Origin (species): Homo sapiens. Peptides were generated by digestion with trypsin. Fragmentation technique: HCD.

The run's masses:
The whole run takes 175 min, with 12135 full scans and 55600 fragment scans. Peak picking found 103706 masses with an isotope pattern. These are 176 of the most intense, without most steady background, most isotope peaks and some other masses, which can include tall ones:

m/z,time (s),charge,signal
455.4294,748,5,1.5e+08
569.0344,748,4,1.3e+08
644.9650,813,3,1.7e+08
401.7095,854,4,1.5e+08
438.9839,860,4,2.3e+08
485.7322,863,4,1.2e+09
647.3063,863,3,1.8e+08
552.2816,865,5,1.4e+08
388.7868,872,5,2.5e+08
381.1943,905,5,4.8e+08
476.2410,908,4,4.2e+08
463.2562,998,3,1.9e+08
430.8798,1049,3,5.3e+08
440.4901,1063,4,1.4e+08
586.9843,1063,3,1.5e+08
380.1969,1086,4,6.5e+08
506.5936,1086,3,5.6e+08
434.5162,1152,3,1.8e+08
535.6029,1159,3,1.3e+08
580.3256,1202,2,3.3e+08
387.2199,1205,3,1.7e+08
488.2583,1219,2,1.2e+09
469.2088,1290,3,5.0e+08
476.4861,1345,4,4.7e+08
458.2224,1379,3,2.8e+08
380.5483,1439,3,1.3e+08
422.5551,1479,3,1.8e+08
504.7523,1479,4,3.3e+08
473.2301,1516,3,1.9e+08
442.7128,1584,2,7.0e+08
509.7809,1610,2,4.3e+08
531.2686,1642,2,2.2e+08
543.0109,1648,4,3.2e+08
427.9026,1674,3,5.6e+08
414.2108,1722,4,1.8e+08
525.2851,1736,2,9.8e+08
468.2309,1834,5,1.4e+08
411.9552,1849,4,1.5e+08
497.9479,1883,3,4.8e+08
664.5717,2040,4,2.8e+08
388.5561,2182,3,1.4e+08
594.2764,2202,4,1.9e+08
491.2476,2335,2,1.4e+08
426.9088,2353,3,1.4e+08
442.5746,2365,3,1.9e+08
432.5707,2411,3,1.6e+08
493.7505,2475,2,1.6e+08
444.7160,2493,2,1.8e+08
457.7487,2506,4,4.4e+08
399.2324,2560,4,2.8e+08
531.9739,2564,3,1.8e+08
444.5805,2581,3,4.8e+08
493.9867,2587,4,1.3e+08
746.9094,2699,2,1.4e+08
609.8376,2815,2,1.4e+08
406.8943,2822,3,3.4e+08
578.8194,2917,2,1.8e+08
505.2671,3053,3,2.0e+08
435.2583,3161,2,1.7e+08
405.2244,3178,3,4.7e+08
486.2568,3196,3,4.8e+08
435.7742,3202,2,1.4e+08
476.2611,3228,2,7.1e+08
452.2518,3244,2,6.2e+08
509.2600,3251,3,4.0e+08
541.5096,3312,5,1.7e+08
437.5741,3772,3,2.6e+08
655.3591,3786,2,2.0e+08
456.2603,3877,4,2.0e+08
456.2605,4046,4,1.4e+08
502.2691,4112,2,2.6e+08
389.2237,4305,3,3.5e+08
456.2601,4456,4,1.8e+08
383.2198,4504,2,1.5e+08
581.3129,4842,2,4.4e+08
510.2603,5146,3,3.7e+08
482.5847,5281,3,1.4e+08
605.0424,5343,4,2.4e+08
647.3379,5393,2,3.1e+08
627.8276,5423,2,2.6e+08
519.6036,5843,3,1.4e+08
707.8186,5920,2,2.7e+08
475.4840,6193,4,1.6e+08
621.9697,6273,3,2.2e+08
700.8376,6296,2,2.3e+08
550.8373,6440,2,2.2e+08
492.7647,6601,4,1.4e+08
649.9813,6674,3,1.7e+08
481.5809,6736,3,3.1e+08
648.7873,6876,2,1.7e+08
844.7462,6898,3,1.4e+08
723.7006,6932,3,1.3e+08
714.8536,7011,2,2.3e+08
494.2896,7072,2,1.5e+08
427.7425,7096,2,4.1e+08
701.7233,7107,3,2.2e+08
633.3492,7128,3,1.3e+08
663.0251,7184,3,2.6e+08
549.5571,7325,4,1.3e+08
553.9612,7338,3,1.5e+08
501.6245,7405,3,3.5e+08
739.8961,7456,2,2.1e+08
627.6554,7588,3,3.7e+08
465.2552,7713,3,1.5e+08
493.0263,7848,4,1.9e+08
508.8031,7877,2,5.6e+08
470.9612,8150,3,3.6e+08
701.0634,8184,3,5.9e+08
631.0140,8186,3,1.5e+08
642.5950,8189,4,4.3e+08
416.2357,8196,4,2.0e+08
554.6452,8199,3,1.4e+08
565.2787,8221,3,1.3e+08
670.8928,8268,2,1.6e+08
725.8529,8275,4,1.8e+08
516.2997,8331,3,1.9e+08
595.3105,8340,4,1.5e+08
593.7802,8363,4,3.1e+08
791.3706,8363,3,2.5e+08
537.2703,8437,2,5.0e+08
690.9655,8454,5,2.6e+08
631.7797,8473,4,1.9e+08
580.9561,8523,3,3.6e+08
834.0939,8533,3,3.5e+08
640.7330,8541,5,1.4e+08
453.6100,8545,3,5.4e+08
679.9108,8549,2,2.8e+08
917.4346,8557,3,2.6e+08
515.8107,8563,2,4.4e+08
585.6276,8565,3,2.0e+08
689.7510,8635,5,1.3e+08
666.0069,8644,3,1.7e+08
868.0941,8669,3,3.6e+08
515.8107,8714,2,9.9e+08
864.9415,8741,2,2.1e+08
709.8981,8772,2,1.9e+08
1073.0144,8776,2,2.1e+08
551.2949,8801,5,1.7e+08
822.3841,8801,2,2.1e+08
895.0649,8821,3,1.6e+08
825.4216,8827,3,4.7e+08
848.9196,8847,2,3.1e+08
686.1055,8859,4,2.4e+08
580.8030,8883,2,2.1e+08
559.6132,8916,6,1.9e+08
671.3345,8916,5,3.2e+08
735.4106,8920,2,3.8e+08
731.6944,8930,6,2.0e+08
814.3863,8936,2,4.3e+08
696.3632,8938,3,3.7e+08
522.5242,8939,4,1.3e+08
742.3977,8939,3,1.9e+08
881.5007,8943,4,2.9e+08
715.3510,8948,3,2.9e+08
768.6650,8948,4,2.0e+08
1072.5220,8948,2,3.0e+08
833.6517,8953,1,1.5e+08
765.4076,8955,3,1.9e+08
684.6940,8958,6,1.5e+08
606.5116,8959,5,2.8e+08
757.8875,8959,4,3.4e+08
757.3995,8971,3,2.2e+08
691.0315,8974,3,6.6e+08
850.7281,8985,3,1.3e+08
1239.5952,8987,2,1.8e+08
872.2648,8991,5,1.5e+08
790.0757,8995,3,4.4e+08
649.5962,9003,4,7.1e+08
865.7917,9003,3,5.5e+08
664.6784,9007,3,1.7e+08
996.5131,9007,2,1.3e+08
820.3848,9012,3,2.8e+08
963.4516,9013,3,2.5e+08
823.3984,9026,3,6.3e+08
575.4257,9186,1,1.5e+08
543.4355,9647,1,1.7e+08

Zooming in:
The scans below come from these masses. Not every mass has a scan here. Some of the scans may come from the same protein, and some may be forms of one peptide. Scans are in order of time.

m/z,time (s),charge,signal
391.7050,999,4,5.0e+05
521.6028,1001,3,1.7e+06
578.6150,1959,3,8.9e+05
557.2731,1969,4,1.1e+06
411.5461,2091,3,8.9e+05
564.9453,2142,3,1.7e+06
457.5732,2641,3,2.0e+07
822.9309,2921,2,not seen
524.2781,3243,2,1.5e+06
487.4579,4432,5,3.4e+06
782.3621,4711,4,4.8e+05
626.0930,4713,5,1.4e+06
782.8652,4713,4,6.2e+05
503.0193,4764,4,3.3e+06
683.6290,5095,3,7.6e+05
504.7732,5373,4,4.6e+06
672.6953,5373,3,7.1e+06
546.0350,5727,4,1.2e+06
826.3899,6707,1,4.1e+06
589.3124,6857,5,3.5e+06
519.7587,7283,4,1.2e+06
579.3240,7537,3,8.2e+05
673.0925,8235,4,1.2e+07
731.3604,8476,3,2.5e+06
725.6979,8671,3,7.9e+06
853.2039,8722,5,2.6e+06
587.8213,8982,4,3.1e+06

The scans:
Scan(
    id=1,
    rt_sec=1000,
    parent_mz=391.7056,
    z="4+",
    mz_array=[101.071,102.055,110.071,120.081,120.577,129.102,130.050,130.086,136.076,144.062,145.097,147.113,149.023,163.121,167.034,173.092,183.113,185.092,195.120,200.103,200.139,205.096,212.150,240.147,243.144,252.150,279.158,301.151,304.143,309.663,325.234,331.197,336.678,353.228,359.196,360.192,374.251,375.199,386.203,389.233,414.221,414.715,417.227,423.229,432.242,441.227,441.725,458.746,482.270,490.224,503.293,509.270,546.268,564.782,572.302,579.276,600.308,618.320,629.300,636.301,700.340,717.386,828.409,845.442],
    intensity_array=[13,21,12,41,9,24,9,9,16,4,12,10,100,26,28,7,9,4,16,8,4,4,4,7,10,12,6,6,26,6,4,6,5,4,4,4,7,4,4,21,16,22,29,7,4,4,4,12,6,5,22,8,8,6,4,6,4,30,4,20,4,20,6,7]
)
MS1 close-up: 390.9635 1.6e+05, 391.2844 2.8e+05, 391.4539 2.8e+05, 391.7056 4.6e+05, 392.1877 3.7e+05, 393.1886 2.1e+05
Candidate: RM[Oxidation]IETAQVDERAK via the M+1 peak - very strong
Matched peaks:
mz,ion
147.113,y(1)
374.251,y(3)
503.293,y(4)
252.150,y(4)++
618.320,y(5)
309.663,y(5)++
717.386,y(6)
359.196,y(6)++
845.442,y(7)
423.229,y(7)++
458.746,y(8)++
509.270,y(9)++
304.143,b(2)
417.227,b(3)
546.268,b(4)
129.102,y(1)-H2O
130.086,y(1)-NH3
200.139,y(2)-H2O
243.144,y(4)-H2O++
600.308,y(5)-H2O
301.151,y(5)-NH3++
414.221,y(7)-H2O++
414.715,y(7)-NH3++
564.782,y(10)-H2O++
240.147,b(2)-CH4SO
144.062,b(2)-NH3++
353.228,b(3)-CH4SO
482.270,b(4)-CH4SO
629.300,b(5)-H2O
700.340,b(6)-H2O
828.409,b(7)-H2O
389.233,a(3)
145.097,internal TA-CO
173.092,internal TA
200.103,internal AQ
101.071,Q immonium
102.055,E immonium

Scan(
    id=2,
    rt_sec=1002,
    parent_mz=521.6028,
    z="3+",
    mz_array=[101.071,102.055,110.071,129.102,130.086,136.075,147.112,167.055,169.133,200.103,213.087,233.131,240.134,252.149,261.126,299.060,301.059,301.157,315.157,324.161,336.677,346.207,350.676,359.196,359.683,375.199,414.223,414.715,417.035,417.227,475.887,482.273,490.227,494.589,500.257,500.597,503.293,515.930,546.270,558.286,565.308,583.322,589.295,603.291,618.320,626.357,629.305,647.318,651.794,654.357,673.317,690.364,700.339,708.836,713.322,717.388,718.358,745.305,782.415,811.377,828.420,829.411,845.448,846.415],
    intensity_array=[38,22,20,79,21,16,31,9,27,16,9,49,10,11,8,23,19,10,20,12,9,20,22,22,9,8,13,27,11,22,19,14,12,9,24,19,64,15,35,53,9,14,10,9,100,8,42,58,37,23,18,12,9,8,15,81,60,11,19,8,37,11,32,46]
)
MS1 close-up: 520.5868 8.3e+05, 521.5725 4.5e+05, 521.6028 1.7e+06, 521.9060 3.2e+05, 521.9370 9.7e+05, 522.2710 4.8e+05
Candidate: RM[Oxidation]IETAQVDERAK - very strong
Matched peaks:
mz,ion
147.112,y(1)
503.293,y(4)
252.149,y(4)++
618.320,y(5)
717.388,y(6)
359.196,y(6)++
845.448,y(7)
417.227,b(3)
546.270,b(4)
647.318,b(5)
324.161,b(5)++
718.358,b(6)
359.683,b(6)++
846.415,b(7)
673.317,b(11)++
708.836,b(12)++
129.102,y(1)-H2O
130.086,y(1)-NH3
828.420,y(7)-NH3
414.223,y(7)-H2O++
414.715,y(7)-NH3++
500.257,y(9)-H2O++
482.273,b(4)-CH4SO
583.322,b(5)-CH4SO
629.305,b(5)-H2O
315.157,b(5)-H2O++
654.357,b(6)-CH4SO
700.339,b(6)-H2O
350.676,b(6)-H2O++
782.415,b(7)-CH4SO
690.364,a(6)
515.930,precursor-NH3+++
200.103,internal AQ
233.131,internal M[Oxidation]I-CO
261.126,internal M[Oxidation]I
101.071,Q immonium
102.055,E immonium

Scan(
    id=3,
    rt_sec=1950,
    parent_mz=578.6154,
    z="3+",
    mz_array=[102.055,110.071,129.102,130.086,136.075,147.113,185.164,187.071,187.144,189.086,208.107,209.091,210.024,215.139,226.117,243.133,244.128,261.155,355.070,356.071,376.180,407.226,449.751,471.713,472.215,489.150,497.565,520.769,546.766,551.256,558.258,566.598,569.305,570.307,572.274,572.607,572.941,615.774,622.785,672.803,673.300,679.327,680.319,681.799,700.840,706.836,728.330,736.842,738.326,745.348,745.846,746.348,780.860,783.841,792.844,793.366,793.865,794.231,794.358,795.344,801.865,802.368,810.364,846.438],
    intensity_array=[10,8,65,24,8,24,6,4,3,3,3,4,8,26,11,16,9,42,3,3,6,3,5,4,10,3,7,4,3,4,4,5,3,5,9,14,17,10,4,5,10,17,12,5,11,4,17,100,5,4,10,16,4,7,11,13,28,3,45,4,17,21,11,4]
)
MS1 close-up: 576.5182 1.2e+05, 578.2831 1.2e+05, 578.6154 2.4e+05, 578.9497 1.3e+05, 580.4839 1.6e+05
Candidate: LEEEINRRMADDNK via the M+1 peak - strong
Matched peaks:
mz,ion
147.113,y(1)
261.155,y(2)
376.180,y(3)
745.846,y(12)++
810.364,y(13)++
243.133,b(2)
520.769,b(8)++
679.327,b(11)++
736.842,b(12)++
793.865,b(13)++
129.102,y(1)-H2O
130.086,y(1)-NH3
244.128,y(2)-NH3
551.256,y(9)-H2O++
801.865,y(13)-NH3++
728.330,b(12)-NH3++
215.139,a(2)
572.274,precursor-H2O+++
572.607,precursor-NH3+++
187.071,internal AD
102.055,E immonium
572.941,precursor-NH3+++ M+1
746.348,y(12)++ M+1
802.368,y(13)-NH3++ M+1

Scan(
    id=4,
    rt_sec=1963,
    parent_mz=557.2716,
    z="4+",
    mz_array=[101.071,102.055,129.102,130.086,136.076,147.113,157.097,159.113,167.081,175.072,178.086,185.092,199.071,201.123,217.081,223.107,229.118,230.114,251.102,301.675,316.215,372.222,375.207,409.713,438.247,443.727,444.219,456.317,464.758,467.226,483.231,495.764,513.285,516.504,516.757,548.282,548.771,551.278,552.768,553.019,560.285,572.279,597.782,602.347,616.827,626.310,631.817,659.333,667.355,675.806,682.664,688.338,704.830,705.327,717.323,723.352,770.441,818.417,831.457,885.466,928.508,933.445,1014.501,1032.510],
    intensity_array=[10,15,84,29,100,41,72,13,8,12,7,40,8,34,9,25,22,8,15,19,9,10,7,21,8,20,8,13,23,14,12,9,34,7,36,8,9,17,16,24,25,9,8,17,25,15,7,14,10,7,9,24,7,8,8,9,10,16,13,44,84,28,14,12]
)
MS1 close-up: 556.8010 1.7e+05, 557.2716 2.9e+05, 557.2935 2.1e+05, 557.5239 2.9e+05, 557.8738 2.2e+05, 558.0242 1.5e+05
Candidate: YSVKDKEDTQVDSEARPMK - very strong
Matched peaks:
mz,ion
147.113,y(1)
375.207,y(3)
602.347,y(5)
301.675,y(5)++
818.417,y(7)
409.713,y(7)++
933.445,y(8)
467.226,y(8)++
1032.510,y(9)
516.757,y(9)++
626.310,y(16)+++
659.333,y(17)+++
688.338,y(18)+++
516.504,y(18)++++
251.102,b(2)
483.231,b(8)++
597.782,b(10)++
704.830,b(12)++
129.102,y(1)-H2O
130.086,y(1)-NH3
1014.501,y(9)-H2O
572.279,y(10)-NH3++
223.107,a(2)
552.768,precursor-H2O++++
553.019,precursor-NH3++++
199.071,internal DT-H2O
217.081,internal DT
230.114,internal TQ
372.222,internal KDK
444.219,internal SEAR
101.071,Q immonium
102.055,E immonium
136.076,Y immonium
705.327,b(12)++ M+1

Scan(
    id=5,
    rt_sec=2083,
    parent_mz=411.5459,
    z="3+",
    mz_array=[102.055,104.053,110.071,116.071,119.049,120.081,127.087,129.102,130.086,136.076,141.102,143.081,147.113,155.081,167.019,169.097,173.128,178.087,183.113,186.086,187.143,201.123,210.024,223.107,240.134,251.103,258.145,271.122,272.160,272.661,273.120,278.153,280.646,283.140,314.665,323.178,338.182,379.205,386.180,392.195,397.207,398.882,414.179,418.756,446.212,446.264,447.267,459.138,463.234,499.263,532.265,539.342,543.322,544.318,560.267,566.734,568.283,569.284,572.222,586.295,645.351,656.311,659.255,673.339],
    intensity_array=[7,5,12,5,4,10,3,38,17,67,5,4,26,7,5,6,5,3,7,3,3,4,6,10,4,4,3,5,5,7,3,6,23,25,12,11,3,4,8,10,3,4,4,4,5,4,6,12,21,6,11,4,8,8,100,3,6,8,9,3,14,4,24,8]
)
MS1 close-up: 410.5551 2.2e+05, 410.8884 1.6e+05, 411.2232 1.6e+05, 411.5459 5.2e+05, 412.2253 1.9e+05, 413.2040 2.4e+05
Candidate: MRTGNLPANMK - very strong
Matched peaks:
mz,ion
147.113,y(1)
278.153,y(2)
392.195,y(3)
463.234,y(4)
280.646,y(5)++
446.212,b(4)
560.267,b(5)
673.339,b(6)
129.102,y(1)-H2O
130.086,y(1)-NH3
271.122,b(2)-NH3
656.311,b(6)-NH3
532.265,a(5)
645.351,a(6)
273.120,internal TGN
283.140,internal PAN
414.179,internal PANM
104.053,M immonium

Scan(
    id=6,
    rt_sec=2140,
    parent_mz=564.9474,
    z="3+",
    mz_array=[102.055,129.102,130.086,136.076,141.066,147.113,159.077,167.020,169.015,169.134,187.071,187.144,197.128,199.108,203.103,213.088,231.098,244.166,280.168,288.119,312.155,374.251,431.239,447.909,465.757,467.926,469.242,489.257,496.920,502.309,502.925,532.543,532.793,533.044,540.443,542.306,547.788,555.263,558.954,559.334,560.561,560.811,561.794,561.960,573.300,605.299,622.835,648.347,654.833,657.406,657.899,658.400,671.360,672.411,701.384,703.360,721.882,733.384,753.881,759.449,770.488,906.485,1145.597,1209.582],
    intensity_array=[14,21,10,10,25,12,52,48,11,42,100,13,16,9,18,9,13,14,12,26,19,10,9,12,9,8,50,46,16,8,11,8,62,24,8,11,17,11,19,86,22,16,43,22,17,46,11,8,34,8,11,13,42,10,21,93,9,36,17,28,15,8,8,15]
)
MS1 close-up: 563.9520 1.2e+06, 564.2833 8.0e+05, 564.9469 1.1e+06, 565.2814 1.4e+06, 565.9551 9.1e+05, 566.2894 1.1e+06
Candidate: GETPVN[Deamidated]STM[Oxidation]SIGQARK - very strong
Matched peaks:
mz,ion
147.113,y(1)
374.251,y(3)
502.309,y(4)
559.334,y(5)
280.168,y(5)++
672.411,y(6)
759.449,y(7)
906.485,y(8)
547.788,y(10)++
1209.582,y(11)
605.299,y(11)++
654.833,y(12)++
703.360,y(13)++
469.242,y(13)+++
753.881,y(14)++
502.925,y(14)+++
187.071,b(2)
288.119,b(3)
129.102,y(1)-H2O
130.086,y(1)-NH3
542.306,y(5)-NH3
1145.597,y(11)-CH4SO
573.300,y(11)-CH4SO++
622.835,y(12)-CH4SO++
671.360,y(13)-CH4SO++
721.882,y(14)-CH4SO++
159.077,a(2)
169.134,internal PV-CO
197.128,internal PV
199.108,internal TP
203.103,internal ET-CO
213.088,internal ET-H2O
231.098,internal ET
312.155,internal PVN[Deamidated]
102.055,E immonium

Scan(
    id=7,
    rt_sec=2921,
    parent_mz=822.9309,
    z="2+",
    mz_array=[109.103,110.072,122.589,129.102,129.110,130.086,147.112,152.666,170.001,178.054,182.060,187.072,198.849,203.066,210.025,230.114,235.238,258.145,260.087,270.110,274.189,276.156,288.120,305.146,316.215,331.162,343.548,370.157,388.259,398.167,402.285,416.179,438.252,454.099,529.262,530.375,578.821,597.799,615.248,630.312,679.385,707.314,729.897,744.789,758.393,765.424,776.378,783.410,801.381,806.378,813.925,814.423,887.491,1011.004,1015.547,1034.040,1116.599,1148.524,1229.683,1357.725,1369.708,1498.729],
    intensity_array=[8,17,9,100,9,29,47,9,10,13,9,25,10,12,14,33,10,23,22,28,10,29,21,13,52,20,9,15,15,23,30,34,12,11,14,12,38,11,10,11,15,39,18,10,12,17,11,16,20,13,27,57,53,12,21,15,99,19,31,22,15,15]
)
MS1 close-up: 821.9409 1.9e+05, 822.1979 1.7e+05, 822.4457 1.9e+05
Candidate: DATQITQGPRSTIEK - very strong
Matched peaks:
mz,ion
147.112,y(1)
276.156,y(2)
887.491,y(8)
1015.547,y(9)
1116.599,y(10)
1229.683,y(11)
1357.725,y(12)
679.385,y(12)++
729.897,y(13)++
765.424,y(14)++
187.072,b(2)
288.120,b(3)
416.179,b(4)
529.262,b(5)
630.312,b(6)
1369.708,b(13)
1498.729,b(14)
129.102,y(1)-H2O
130.086,y(1)-NH3
258.145,y(2)-H2O
270.110,b(3)-H2O
398.167,b(4)-H2O
813.925,precursor-H2O++
814.423,precursor-NH3++
230.114,internal TQ

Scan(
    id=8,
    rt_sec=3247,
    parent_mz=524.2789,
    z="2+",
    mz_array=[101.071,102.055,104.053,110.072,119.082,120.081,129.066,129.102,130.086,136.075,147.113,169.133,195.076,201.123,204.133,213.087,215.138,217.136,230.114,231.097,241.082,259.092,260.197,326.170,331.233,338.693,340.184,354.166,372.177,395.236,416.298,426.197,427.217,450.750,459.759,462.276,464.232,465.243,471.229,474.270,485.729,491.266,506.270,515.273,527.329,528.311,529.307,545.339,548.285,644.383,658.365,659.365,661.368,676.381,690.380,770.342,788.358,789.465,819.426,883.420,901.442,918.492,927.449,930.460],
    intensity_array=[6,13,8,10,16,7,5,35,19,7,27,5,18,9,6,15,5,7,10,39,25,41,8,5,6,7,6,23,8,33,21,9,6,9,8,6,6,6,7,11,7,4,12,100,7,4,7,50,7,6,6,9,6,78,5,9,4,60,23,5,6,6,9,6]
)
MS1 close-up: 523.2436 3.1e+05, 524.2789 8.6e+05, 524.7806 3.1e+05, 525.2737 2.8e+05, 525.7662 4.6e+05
Candidate: EELMERLK - very strong
Matched peaks:
mz,ion
147.113,y(1)
260.197,y(2)
416.298,y(3)
545.339,y(4)
676.381,y(5)
338.693,y(5)++
789.465,y(6)
395.236,y(6)++
918.492,y(7)
459.759,y(7)++
259.092,b(2)
372.177,b(3)
788.358,b(6)
901.442,b(7)
129.102,y(1)-H2O
130.086,y(1)-NH3
527.329,y(4)-H2O
528.311,y(4)-NH3
658.365,y(5)-H2O
659.365,y(5)-NH3
450.750,y(7)-H2O++
241.082,b(2)-H2O
354.166,b(3)-H2O
770.342,b(6)-H2O
883.420,b(7)-H2O
102.055,a(1)
231.097,a(2)
515.273,precursor-H2O++
104.053,M immonium

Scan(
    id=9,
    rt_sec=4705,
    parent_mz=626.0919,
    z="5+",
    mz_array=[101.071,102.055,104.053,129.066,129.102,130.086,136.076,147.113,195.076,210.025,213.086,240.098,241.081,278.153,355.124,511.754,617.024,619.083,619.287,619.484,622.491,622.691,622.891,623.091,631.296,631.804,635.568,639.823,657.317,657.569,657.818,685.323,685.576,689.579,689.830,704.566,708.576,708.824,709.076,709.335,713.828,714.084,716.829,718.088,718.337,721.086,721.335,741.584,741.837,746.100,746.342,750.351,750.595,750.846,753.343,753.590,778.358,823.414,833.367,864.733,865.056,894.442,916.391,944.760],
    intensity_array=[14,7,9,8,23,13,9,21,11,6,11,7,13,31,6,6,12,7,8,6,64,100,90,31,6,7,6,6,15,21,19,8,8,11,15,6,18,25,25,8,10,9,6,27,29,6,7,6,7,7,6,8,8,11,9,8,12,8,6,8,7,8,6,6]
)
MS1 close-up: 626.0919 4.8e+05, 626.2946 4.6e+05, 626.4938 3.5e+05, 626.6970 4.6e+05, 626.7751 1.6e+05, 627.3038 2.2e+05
Candidate: QENESGYERRPLEMEQQQAYRPEMK - strong
Matched peaks:
mz,ion
147.113,y(1)
278.153,y(2)
823.414,y(6)
894.442,y(7)
511.754,y(8)++
639.823,y(10)++
129.102,y(1)-H2O
130.086,y(1)-NH3
631.296,y(10)-NH3++
240.098,b(2)-H2O
241.081,b(2)-NH3
355.124,b(3)-NH3
721.335,b(12)-H2O++
916.391,b(15)-NH3++
101.071,a(1)
622.491,precursor-H2O^5
622.691,precursor-NH3^5
102.055,E immonium
104.053,M immonium
136.076,Y immonium
622.891,precursor-NH3^5 M+1
623.091,precursor-NH3^5 M+2
631.804,y(10)-NH3++ M+1

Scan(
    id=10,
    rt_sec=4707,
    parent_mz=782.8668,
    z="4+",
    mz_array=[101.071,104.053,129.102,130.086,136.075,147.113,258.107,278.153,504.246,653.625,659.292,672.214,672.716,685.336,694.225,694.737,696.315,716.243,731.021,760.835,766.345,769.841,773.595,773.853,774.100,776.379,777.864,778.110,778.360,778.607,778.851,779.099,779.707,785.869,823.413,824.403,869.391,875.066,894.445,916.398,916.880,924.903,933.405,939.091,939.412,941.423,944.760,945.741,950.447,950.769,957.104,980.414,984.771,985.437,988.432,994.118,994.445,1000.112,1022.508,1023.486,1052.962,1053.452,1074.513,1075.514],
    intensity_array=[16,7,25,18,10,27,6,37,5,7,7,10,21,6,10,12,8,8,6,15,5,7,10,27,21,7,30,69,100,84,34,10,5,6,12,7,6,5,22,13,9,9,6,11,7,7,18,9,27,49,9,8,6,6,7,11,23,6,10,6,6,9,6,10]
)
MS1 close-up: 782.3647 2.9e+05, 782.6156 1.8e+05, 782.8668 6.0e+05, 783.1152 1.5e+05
Candidate: QENESGYERRPLEMEQQQAYRPEMK via the M+2 peak - strong
Matched peaks:
mz,ion
147.113,y(1)
278.153,y(2)
504.246,y(4)
823.413,y(6)
894.445,y(7)
1022.508,y(8)
957.104,y(23)+++
1000.112,y(24)+++
258.107,b(2)
924.903,b(15)++
1052.962,b(17)++
875.066,b(21)+++
950.447,b(23)+++
994.118,b(24)+++
129.102,y(1)-H2O
130.086,y(1)-NH3
785.869,b(13)-H2O++
916.398,b(15)-NH3++
980.414,b(16)-NH3++
101.071,a(1)
777.864,precursor-H2O++++
778.110,precursor-NH3++++
104.053,M immonium
136.075,Y immonium
778.360,precursor-NH3++++ M+1
778.607,precursor-NH3++++ M+2
778.851,precursor-NH3++++ M+3
994.445,b(24)+++ M+1

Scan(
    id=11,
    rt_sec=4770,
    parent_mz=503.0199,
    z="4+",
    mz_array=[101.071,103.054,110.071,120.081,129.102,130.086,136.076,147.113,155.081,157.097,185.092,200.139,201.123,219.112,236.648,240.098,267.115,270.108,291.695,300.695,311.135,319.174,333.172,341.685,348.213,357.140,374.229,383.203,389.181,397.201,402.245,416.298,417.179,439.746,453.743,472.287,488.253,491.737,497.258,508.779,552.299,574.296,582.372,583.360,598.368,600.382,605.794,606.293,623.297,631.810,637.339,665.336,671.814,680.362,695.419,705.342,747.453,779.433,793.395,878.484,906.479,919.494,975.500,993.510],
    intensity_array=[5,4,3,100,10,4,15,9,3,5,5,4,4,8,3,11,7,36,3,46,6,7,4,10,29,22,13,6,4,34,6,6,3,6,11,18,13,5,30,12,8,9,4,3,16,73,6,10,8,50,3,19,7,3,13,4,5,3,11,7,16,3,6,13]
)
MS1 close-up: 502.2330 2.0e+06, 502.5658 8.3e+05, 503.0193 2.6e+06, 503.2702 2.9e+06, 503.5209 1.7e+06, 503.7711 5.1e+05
Candidate: IEREHQISPGDFPSLRK - very strong
Matched peaks:
mz,ion
147.113,y(1)
416.298,y(3)
600.382,y(5)
300.695,y(5)++
747.453,y(6)
374.229,y(6)++
919.494,y(8)
508.779,y(9)++
552.299,y(10)++
665.336,b(5)
333.172,b(5)++
793.395,b(6)
397.201,b(6)++
906.479,b(7)
453.743,b(7)++
993.510,b(8)
497.258,b(8)++
574.296,b(10)++
383.203,b(10)+++
631.810,b(11)++
705.342,b(12)++
129.102,y(1)-H2O
130.086,y(1)-NH3
200.139,y(3)-NH3++
582.372,y(5)-H2O
583.360,y(5)-NH3
975.500,b(8)-H2O
488.253,b(8)-H2O++
623.297,b(11)-NH3++
637.339,a(5)
878.484,a(7)
155.081,internal PG
157.097,internal SP-CO
185.092,internal SP
201.123,internal IS
270.108,internal PGD
357.140,internal SPGD
417.179,internal PGDF
101.071,Q immonium
110.071,H immonium
120.081,F immonium

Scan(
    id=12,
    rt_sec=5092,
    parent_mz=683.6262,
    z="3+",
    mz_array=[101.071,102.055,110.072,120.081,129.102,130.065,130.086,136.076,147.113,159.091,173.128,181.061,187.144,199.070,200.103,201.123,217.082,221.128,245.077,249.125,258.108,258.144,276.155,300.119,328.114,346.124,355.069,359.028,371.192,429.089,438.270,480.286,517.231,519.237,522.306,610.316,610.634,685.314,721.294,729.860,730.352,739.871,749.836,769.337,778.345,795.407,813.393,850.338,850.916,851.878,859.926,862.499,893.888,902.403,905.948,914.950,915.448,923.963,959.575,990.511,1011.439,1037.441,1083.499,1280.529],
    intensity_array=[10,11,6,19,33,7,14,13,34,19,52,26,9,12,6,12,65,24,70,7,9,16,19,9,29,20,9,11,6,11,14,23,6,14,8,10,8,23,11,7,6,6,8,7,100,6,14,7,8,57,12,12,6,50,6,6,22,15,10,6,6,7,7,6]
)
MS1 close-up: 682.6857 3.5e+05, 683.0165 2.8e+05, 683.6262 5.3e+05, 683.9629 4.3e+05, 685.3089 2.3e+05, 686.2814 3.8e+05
Candidate: DETFGEYRSLESDNEEK via the M+1 peak - very strong
Matched peaks:
mz,ion
147.113,y(1)
276.155,y(2)
519.237,y(4)
721.294,y(6)
850.338,y(7)
685.314,y(11)++
749.836,y(12)++
778.345,y(13)++
851.878,y(14)++
902.403,y(15)++
245.077,b(2)
346.124,b(3)
129.102,y(1)-H2O
130.086,y(1)-NH3
258.144,y(2)-H2O
769.337,y(13)-H2O++
893.888,y(15)-NH3++
328.114,b(3)-H2O
217.082,a(2)
173.128,internal SL-CO
201.123,internal SL
221.128,internal TF-CO
249.125,internal TF
102.055,E immonium
120.081,F immonium
136.076,Y immonium

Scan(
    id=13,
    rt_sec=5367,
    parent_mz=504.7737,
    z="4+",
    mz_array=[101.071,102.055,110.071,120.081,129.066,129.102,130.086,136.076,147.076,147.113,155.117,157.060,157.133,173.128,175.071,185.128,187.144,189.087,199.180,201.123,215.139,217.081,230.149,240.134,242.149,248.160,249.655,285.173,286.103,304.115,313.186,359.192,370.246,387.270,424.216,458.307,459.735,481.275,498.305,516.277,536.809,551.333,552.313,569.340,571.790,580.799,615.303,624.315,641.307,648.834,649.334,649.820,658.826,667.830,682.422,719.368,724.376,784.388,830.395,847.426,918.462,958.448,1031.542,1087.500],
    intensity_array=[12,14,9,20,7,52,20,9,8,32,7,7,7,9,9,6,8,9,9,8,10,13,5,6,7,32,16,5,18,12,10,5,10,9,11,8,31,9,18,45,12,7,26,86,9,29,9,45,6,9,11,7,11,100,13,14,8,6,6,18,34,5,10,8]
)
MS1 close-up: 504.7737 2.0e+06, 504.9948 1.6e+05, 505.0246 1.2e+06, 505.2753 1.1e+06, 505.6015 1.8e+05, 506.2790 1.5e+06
Candidate: KQLQALSSELAQARDETK - very strong
Matched peaks:
mz,ion
147.113,y(1)
248.160,y(2)
719.368,y(6)
847.426,y(7)
424.216,y(7)++
918.462,y(8)
459.735,y(8)++
1031.542,y(9)
516.277,y(9)++
580.799,y(10)++
624.315,y(11)++
667.830,y(12)++
724.376,y(13)++
370.246,b(3)
498.305,b(4)
249.655,b(4)++
569.340,b(5)
285.173,b(5)++
682.422,b(6)
129.102,y(1)-H2O
130.086,y(1)-NH3
230.149,y(2)-H2O
359.192,y(3)-H2O
830.395,y(7)-NH3
571.790,y(10)-H2O++
615.303,y(11)-H2O++
658.826,y(12)-H2O++
240.134,b(2)-NH3
120.081,b(2)-H2O++
481.275,b(4)-NH3
551.333,b(5)-H2O
552.313,b(5)-NH3
147.076,internal SS-CO
157.060,internal SS-H2O
157.133,internal AL-CO
173.128,internal LS-CO
175.071,internal SS
185.128,internal AL
189.087,internal SE-CO
201.123,internal LS
217.081,internal SE
242.149,internal QL
286.103,internal SSE-H2O
304.115,internal SSE
313.186,internal LQA
101.071,Q immonium
102.055,E immonium

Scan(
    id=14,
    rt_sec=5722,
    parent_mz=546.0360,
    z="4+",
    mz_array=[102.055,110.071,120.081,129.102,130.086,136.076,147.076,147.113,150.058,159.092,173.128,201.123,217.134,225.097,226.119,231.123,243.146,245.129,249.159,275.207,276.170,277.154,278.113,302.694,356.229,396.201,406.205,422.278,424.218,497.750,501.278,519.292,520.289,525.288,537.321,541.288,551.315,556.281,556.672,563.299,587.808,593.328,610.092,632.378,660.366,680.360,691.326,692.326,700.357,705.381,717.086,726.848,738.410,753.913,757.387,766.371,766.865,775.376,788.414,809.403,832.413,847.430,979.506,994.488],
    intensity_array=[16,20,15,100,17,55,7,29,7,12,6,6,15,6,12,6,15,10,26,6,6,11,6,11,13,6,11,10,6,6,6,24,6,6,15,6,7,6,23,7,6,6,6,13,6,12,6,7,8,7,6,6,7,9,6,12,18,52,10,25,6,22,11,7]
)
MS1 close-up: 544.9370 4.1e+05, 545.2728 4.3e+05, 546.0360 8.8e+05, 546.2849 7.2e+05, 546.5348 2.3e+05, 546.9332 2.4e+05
Candidate: IYNKIPGTSNNGLEEEFKK - very strong
Matched peaks:
mz,ion
147.113,y(1)
275.207,y(2)
422.278,y(3)
551.315,y(4)
680.360,y(5)
809.403,y(6)
979.506,y(8)
726.848,y(13)++
775.376,y(14)++
277.154,b(2)
519.292,b(4)
632.378,b(5)
129.102,y(1)-H2O
130.086,y(1)-NH3
396.201,y(6)-H2O++
766.371,y(14)-H2O++
766.865,y(14)-NH3++
501.278,b(4)-H2O
249.159,a(2)
243.146,internal NK
276.170,internal FK
278.113,internal YN
356.229,internal NKI
406.205,internal YNK
102.055,E immonium
120.081,F immonium
136.076,Y immonium

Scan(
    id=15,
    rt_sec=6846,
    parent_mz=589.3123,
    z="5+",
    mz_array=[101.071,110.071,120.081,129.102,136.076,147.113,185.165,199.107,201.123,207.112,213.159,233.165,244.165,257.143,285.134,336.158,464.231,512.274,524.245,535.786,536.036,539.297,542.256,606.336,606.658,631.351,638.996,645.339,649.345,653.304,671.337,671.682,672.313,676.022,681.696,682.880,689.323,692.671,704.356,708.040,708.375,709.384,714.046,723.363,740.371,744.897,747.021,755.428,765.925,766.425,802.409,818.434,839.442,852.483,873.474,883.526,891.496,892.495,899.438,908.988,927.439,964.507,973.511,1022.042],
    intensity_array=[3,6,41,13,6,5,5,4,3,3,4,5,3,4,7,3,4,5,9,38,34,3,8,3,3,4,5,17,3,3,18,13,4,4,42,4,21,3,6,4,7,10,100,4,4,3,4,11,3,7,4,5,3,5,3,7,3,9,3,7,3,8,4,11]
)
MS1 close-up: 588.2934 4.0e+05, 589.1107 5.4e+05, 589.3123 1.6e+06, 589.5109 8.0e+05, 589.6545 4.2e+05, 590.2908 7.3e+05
Candidate: QGAPTSFLPPEASQLKPDRQQFQSRK via the M+1 peak - strong
Matched peaks:
mz,ion
147.113,y(1)
539.297,y(8)++
645.339,y(10)++
709.384,y(11)++
765.925,y(12)++
873.474,y(14)++
908.988,y(15)++
606.336,y(15)+++
973.511,y(16)++
649.345,y(16)+++
1022.042,y(17)++
681.696,y(17)+++
714.046,y(18)+++
542.256,b(6)
689.323,b(7)
802.409,b(8)
129.102,y(1)-H2O
964.507,y(16)-H2O++
524.245,b(6)-H2O
101.071,a(1)
199.107,internal PT
120.081,F immonium
766.425,y(12)++ M+1

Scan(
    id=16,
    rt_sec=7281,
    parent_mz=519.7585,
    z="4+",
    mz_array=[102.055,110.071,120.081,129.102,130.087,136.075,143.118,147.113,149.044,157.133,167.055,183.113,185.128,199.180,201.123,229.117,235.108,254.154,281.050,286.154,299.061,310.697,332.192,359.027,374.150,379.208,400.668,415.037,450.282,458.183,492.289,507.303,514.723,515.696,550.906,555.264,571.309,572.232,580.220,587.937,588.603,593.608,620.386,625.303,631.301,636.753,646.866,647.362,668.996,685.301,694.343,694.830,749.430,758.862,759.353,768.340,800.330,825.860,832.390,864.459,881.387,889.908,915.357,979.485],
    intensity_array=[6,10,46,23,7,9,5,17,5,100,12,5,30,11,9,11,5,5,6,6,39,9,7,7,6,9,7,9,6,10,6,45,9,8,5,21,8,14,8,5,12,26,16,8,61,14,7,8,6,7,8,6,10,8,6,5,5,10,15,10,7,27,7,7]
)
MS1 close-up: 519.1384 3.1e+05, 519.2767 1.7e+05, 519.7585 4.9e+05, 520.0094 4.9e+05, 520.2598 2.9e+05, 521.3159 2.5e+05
Candidate: ALLDFERHDDDELGFRK - very strong
Matched peaks:
mz,ion
147.113,y(1)
450.282,y(3)
507.303,y(4)
254.154,y(4)++
620.386,y(5)
310.697,y(5)++
749.430,y(6)
864.459,y(7)
979.485,y(8)
694.343,y(11)++
758.862,y(12)++
832.390,y(13)++
555.264,y(13)+++
889.908,y(14)++
593.608,y(14)+++
631.301,y(15)+++
668.996,y(16)+++
185.128,b(2)
129.102,y(1)-H2O
130.087,y(1)-NH3
881.387,y(14)-NH3++
157.133,a(2)
201.123,internal LD-CO
229.117,internal LD
102.055,E immonium
110.071,H immonium
120.081,F immonium

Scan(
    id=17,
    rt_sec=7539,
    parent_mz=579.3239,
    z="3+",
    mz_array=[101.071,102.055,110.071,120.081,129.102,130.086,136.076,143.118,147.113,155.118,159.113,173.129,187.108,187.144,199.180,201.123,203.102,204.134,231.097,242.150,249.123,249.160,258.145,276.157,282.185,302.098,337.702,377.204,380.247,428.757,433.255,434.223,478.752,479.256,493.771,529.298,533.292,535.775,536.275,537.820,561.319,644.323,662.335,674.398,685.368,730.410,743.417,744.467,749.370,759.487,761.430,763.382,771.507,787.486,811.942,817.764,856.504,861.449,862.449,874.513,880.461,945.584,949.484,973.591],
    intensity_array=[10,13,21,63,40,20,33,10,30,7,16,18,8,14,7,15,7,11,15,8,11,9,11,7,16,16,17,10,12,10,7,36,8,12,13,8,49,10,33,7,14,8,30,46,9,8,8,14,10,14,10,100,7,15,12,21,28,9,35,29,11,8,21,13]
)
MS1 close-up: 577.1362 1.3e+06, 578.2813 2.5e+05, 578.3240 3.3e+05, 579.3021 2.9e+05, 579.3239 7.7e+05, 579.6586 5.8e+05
Candidate: LYRLQLSVTEVGTEK - very strong
Matched peaks:
mz,ion
147.113,y(1)
276.157,y(2)
377.204,y(3)
434.223,y(4)
533.292,y(5)
662.335,y(6)
763.382,y(7)
862.449,y(8)
949.484,y(9)
730.410,y(13)++
811.942,y(14)++
433.255,b(3)
674.398,b(5)
337.702,b(5)++
787.486,b(6)
874.513,b(7)
973.591,b(8)
537.820,b(9)++
129.102,y(1)-H2O
130.086,y(1)-NH3
258.145,y(2)-H2O
644.323,y(6)-H2O
856.504,b(7)-H2O
428.757,b(7)-H2O++
249.160,a(2)
759.487,a(6)
945.584,a(8)
159.113,internal SV-CO
173.129,internal LS-CO
187.108,internal SV
201.123,internal LS
203.102,internal TE-CO
231.097,internal TE
242.150,internal LQ
101.071,Q immonium
102.055,E immonium
136.076,Y immonium

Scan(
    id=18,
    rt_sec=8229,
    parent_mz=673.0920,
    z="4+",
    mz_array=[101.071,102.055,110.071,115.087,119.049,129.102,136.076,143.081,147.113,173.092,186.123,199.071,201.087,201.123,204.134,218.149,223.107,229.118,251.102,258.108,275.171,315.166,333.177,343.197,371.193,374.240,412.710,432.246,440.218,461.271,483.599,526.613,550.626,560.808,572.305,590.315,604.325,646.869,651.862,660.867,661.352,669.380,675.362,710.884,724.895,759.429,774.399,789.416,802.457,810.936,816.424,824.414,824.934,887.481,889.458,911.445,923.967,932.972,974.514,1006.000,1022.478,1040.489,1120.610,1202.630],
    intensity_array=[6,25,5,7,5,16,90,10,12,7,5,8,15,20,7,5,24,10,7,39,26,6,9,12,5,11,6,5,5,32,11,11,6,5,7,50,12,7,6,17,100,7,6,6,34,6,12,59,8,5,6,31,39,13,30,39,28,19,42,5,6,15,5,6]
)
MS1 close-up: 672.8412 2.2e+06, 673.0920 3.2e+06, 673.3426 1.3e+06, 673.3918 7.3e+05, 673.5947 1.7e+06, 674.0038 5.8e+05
Candidate: IDLEKERHVSIQEAESYAESVGAK via the M+1 peak - very strong
Matched peaks:
mz,ion
147.113,y(1)
218.149,y(2)
275.171,y(3)
374.240,y(4)
461.271,y(5)
590.315,y(6)
661.352,y(7)
824.414,y(8)
412.710,y(8)++
911.445,y(9)
1040.489,y(10)
229.118,b(2)
1120.610,b(9)
560.808,b(9)++
604.325,b(10)++
660.867,b(11)++
724.895,b(12)++
483.599,b(12)+++
789.416,b(13)++
526.613,b(13)+++
824.934,b(14)++
889.458,b(15)++
932.972,b(16)++
129.102,y(1)-H2O
572.305,y(6)-H2O
1022.478,y(10)-H2O
651.862,b(11)-H2O++
816.424,b(14)-NH3++
923.967,b(16)-H2O++
201.123,a(2)
173.092,internal EA-CO
201.087,internal EA
223.107,internal SY-CO
251.102,internal SY
258.108,internal QE
315.166,internal SVGA
371.193,internal IQE
101.071,Q immonium
102.055,E immonium
110.071,H immonium
136.076,Y immonium

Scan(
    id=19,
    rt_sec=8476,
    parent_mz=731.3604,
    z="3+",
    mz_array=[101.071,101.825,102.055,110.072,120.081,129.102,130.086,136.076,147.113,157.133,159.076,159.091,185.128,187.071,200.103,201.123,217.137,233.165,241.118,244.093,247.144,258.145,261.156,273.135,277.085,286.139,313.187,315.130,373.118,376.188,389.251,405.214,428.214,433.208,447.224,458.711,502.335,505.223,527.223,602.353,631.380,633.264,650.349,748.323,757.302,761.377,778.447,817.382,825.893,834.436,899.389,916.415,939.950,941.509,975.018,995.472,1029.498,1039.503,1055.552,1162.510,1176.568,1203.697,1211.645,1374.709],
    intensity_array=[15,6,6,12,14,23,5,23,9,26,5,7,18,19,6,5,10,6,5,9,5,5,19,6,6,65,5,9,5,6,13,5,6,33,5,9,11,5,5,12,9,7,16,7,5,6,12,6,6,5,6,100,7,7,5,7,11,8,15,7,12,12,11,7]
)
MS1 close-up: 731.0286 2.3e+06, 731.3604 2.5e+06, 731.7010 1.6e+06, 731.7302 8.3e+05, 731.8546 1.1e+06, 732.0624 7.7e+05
Candidate: IAQDLEM[Oxidation]YGVNYFEIKNK via the M+1 peak - very strong
Matched peaks:
mz,ion
147.113,y(1)
261.156,y(2)
389.251,y(3)
502.335,y(4)
631.380,y(5)
778.447,y(6)
941.509,y(7)
1055.552,y(8)
1211.645,y(10)
1374.709,y(11)
761.377,y(12)++
825.893,y(13)++
939.950,y(15)++
1039.503,y(17)++
185.128,b(2)
313.187,b(3)
428.214,b(4)
817.382,b(7)
129.102,y(1)-H2O
130.086,y(1)-NH3
995.472,y(16)-NH3++
157.133,a(2)
315.130,internal AQD
101.071,Q immonium
102.055,E immonium
120.081,F immonium
136.076,Y immonium

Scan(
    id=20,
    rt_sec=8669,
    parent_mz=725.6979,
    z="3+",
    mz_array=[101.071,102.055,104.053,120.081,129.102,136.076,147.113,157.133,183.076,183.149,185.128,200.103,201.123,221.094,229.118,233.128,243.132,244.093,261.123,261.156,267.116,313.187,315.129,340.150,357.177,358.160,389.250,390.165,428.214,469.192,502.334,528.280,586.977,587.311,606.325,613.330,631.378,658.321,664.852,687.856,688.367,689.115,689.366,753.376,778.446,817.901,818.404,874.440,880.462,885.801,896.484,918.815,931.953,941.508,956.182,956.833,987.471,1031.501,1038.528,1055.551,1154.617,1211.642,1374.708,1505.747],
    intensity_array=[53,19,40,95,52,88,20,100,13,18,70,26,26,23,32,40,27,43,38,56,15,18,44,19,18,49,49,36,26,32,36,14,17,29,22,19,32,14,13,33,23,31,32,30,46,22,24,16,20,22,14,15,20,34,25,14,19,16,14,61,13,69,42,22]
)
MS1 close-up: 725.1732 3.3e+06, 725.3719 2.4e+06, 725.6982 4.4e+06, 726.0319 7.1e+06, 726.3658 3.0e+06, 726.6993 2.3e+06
Candidate: IAQDLEMYGVNYFEIKNK - very strong
Matched peaks:
mz,ion
147.113,y(1)
261.156,y(2)
389.250,y(3)
502.334,y(4)
631.378,y(5)
778.446,y(6)
941.508,y(7)
1055.551,y(8)
528.280,y(8)++
1154.617,y(9)
1211.642,y(10)
606.325,y(10)++
1374.708,y(11)
687.856,y(11)++
1505.747,y(12)
753.376,y(12)++
817.901,y(13)++
874.440,y(14)++
931.953,y(15)++
1031.501,y(17)++
185.128,b(2)
313.187,b(3)
428.214,b(4)
129.102,y(1)-H2O
1038.528,y(8)-NH3
987.471,y(16)-NH3++
157.133,a(2)
200.103,internal AQ
201.123,internal DL-CO
229.118,internal DL
243.132,internal LE
244.093,internal QD
315.129,internal AQD
340.150,internal DLE-H2O
357.177,internal QDL
358.160,internal DLE
101.071,Q immonium
102.055,E immonium
104.053,M immonium
120.081,F immonium
136.076,Y immonium
818.404,y(13)++ M+1

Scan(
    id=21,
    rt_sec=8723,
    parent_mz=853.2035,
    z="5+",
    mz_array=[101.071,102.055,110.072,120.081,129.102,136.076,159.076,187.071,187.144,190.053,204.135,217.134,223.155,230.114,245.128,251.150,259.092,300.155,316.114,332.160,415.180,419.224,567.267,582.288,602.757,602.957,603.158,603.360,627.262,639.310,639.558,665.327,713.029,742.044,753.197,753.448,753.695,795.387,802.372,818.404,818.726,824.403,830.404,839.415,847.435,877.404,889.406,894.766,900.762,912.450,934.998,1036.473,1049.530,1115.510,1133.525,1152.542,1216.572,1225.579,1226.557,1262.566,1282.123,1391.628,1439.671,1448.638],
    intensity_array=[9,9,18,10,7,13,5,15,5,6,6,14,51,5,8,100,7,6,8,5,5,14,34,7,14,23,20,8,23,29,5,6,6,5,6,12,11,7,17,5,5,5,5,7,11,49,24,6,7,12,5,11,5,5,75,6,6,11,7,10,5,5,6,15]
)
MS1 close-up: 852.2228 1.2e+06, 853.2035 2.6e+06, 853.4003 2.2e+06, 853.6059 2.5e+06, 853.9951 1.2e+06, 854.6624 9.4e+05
Candidate: HLPSTEPDPHVVRIGWSLDSC[Carbamidomethyl]STQLGEEPFSYGYGGTGK via the M+1 peak - strong
Matched peaks:
mz,ion
204.135,y(2)
419.224,y(5)
582.288,y(6)
639.310,y(7)
802.372,y(8)
889.406,y(9)
1036.473,y(10)
1133.525,y(11)
567.267,y(11)++
1262.566,y(12)
1448.638,y(14)
251.150,b(2)
665.327,b(6)
877.404,b(8)
713.029,b(19)+++
742.044,b(20)+++
795.387,b(21)+++
824.403,b(22)+++
900.762,b(24)+++
129.102,y(1)-H2O
1115.510,y(11)-H2O
223.155,a(2)
159.076,internal GT
187.071,internal GE
217.134,internal PF-CO
230.114,internal TQ
245.128,internal PF
259.092,internal EE
300.155,internal LGE
316.114,internal GEE
332.160,internal PFS
415.180,internal PSTE
627.262,internal PSTEPD
101.071,Q immonium
102.055,E immonium
110.072,H immonium
120.081,F immonium
136.076,Y immonium

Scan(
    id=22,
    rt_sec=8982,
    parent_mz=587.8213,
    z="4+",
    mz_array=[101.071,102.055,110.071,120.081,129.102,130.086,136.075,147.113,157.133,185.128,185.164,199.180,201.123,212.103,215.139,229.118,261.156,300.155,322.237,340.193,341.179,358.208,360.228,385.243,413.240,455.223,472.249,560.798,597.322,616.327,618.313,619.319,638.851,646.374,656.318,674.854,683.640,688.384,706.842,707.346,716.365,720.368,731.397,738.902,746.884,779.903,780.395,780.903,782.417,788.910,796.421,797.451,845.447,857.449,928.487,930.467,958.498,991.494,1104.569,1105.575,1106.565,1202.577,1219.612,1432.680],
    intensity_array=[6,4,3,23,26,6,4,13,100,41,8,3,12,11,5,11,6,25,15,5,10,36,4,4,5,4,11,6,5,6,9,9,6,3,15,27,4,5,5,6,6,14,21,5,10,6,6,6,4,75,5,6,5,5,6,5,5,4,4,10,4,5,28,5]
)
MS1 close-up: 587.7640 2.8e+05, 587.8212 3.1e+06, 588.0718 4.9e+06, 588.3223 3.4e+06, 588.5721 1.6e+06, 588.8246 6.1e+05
Candidate: KEPELFQTVAEGLRQLYAQK - strong
Matched peaks:
mz,ion
147.113,y(1)
638.851,y(11)++
688.384,y(12)++
738.902,y(13)++
597.322,b(5)
129.102,y(1)-H2O
130.086,y(1)-NH3
101.071,Q immonium
102.055,E immonium
120.081,F immonium
136.075,Y immonium

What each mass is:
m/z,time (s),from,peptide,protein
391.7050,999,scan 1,RM[Oxidation]IETAQVDERAK via the M+1 peak,RAB21
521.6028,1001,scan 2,RM[Oxidation]IETAQVDERAK,RAB21
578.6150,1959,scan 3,LEEEINRRMADDNK via the M+1 peak,PTPRA
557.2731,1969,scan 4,YSVKDKEDTQVDSEARPMK,L1CAM
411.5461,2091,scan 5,MRTGNLPANMK,PTPRA (or a close relative)
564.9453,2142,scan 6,GETPVN[Deamidated]STM[Oxidation]SIGQARK,GNG3
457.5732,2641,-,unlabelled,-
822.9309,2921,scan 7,DATQITQGPRSTIEK,L1CAM
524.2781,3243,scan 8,EELMERLK,RDX (or a close relative)
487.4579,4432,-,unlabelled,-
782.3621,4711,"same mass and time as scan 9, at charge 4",QENESGYERRPLEMEQQQAYRPEMK,HNRNPUL1
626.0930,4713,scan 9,QENESGYERRPLEMEQQQAYRPEMK,HNRNPUL1
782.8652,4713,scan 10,QENESGYERRPLEMEQQQAYRPEMK via the M+2 peak,HNRNPUL1
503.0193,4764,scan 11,IEREHQISPGDFPSLRK,EHD1
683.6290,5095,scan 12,DETFGEYRSLESDNEEK via the M+1 peak,L1CAM
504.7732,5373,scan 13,KQLQALSSELAQARDETK,RDX
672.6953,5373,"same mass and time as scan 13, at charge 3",KQLQALSSELAQARDETK,RDX
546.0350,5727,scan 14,IYNKIPGTSNNGLEEEFKK,PTPRA
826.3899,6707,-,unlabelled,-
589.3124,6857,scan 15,QGAPTSFLPPEASQLKPDRQQFQSRK via the M+1 peak,HNRNPUL1
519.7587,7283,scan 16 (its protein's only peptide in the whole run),ALLDFERHDDDELGFRK,SGSM3 (rests on one peptide)
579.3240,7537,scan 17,LYRLQLSVTEVGTEK,AFDN
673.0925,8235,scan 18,IDLEKERHVSIQEAESYAESVGAK via the M+1 peak,RAB21
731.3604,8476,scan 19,IAQDLEM[Oxidation]YGVNYFEIKNK via the M+1 peak,RDX
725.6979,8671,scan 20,IAQDLEMYGVNYFEIKNK,RDX
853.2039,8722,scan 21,HLPSTEPDPHVVRIGWSLDSC[Carbamidomethyl]STQLGEEPFSYGYGGTGK via the M+1 peak,HNRNPUL1
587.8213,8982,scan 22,KEPELFQTVAEGLRQLYAQK,EHD1

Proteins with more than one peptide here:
- Scans 1, 2 and 18: 2 peptides of Ras-related protein Rab-21 (RAB21, Q9UL25). These scans cover residues 134-157 and 179-191 of its 225 residues.
- Scans 3, 5 and 14: 3 peptides of Receptor-type tyrosine-protein phosphatase alpha (PTPRA, P18433). These scans cover residues 226-239, 521-539 and 550-560 of its 802 residues. 1 of the peptides could also come from a close relative.
- Scans 4, 7 and 12: 3 peptides of Neural cell adhesion molecule L1 (L1CAM, P32004). These scans cover residues 516-530 and 1151-1186 of its 1257 residues.
- Scans 8, 13, 19 and 20: 3 peptides of Radixin (RDX, P35241). These scans cover residues 194-211, 345-352 and 526-543 of its 583 residues. 1 of the peptides could also come from a close relative.
- Scans 9, 10, 15 and 21: 3 peptides of Heterogeneous nuclear ribonucleoprotein U-like protein 1 (HNRNPUL1, Q9BUJ2). These scans cover residues 118-142, 147-172 and 271-309 of its 856 residues.
- Scans 11 and 22: 2 peptides of EH domain-containing protein 1 (EHD1, Q9H4M9). These scans cover residues 13-32 and 342-358 of its 534 residues.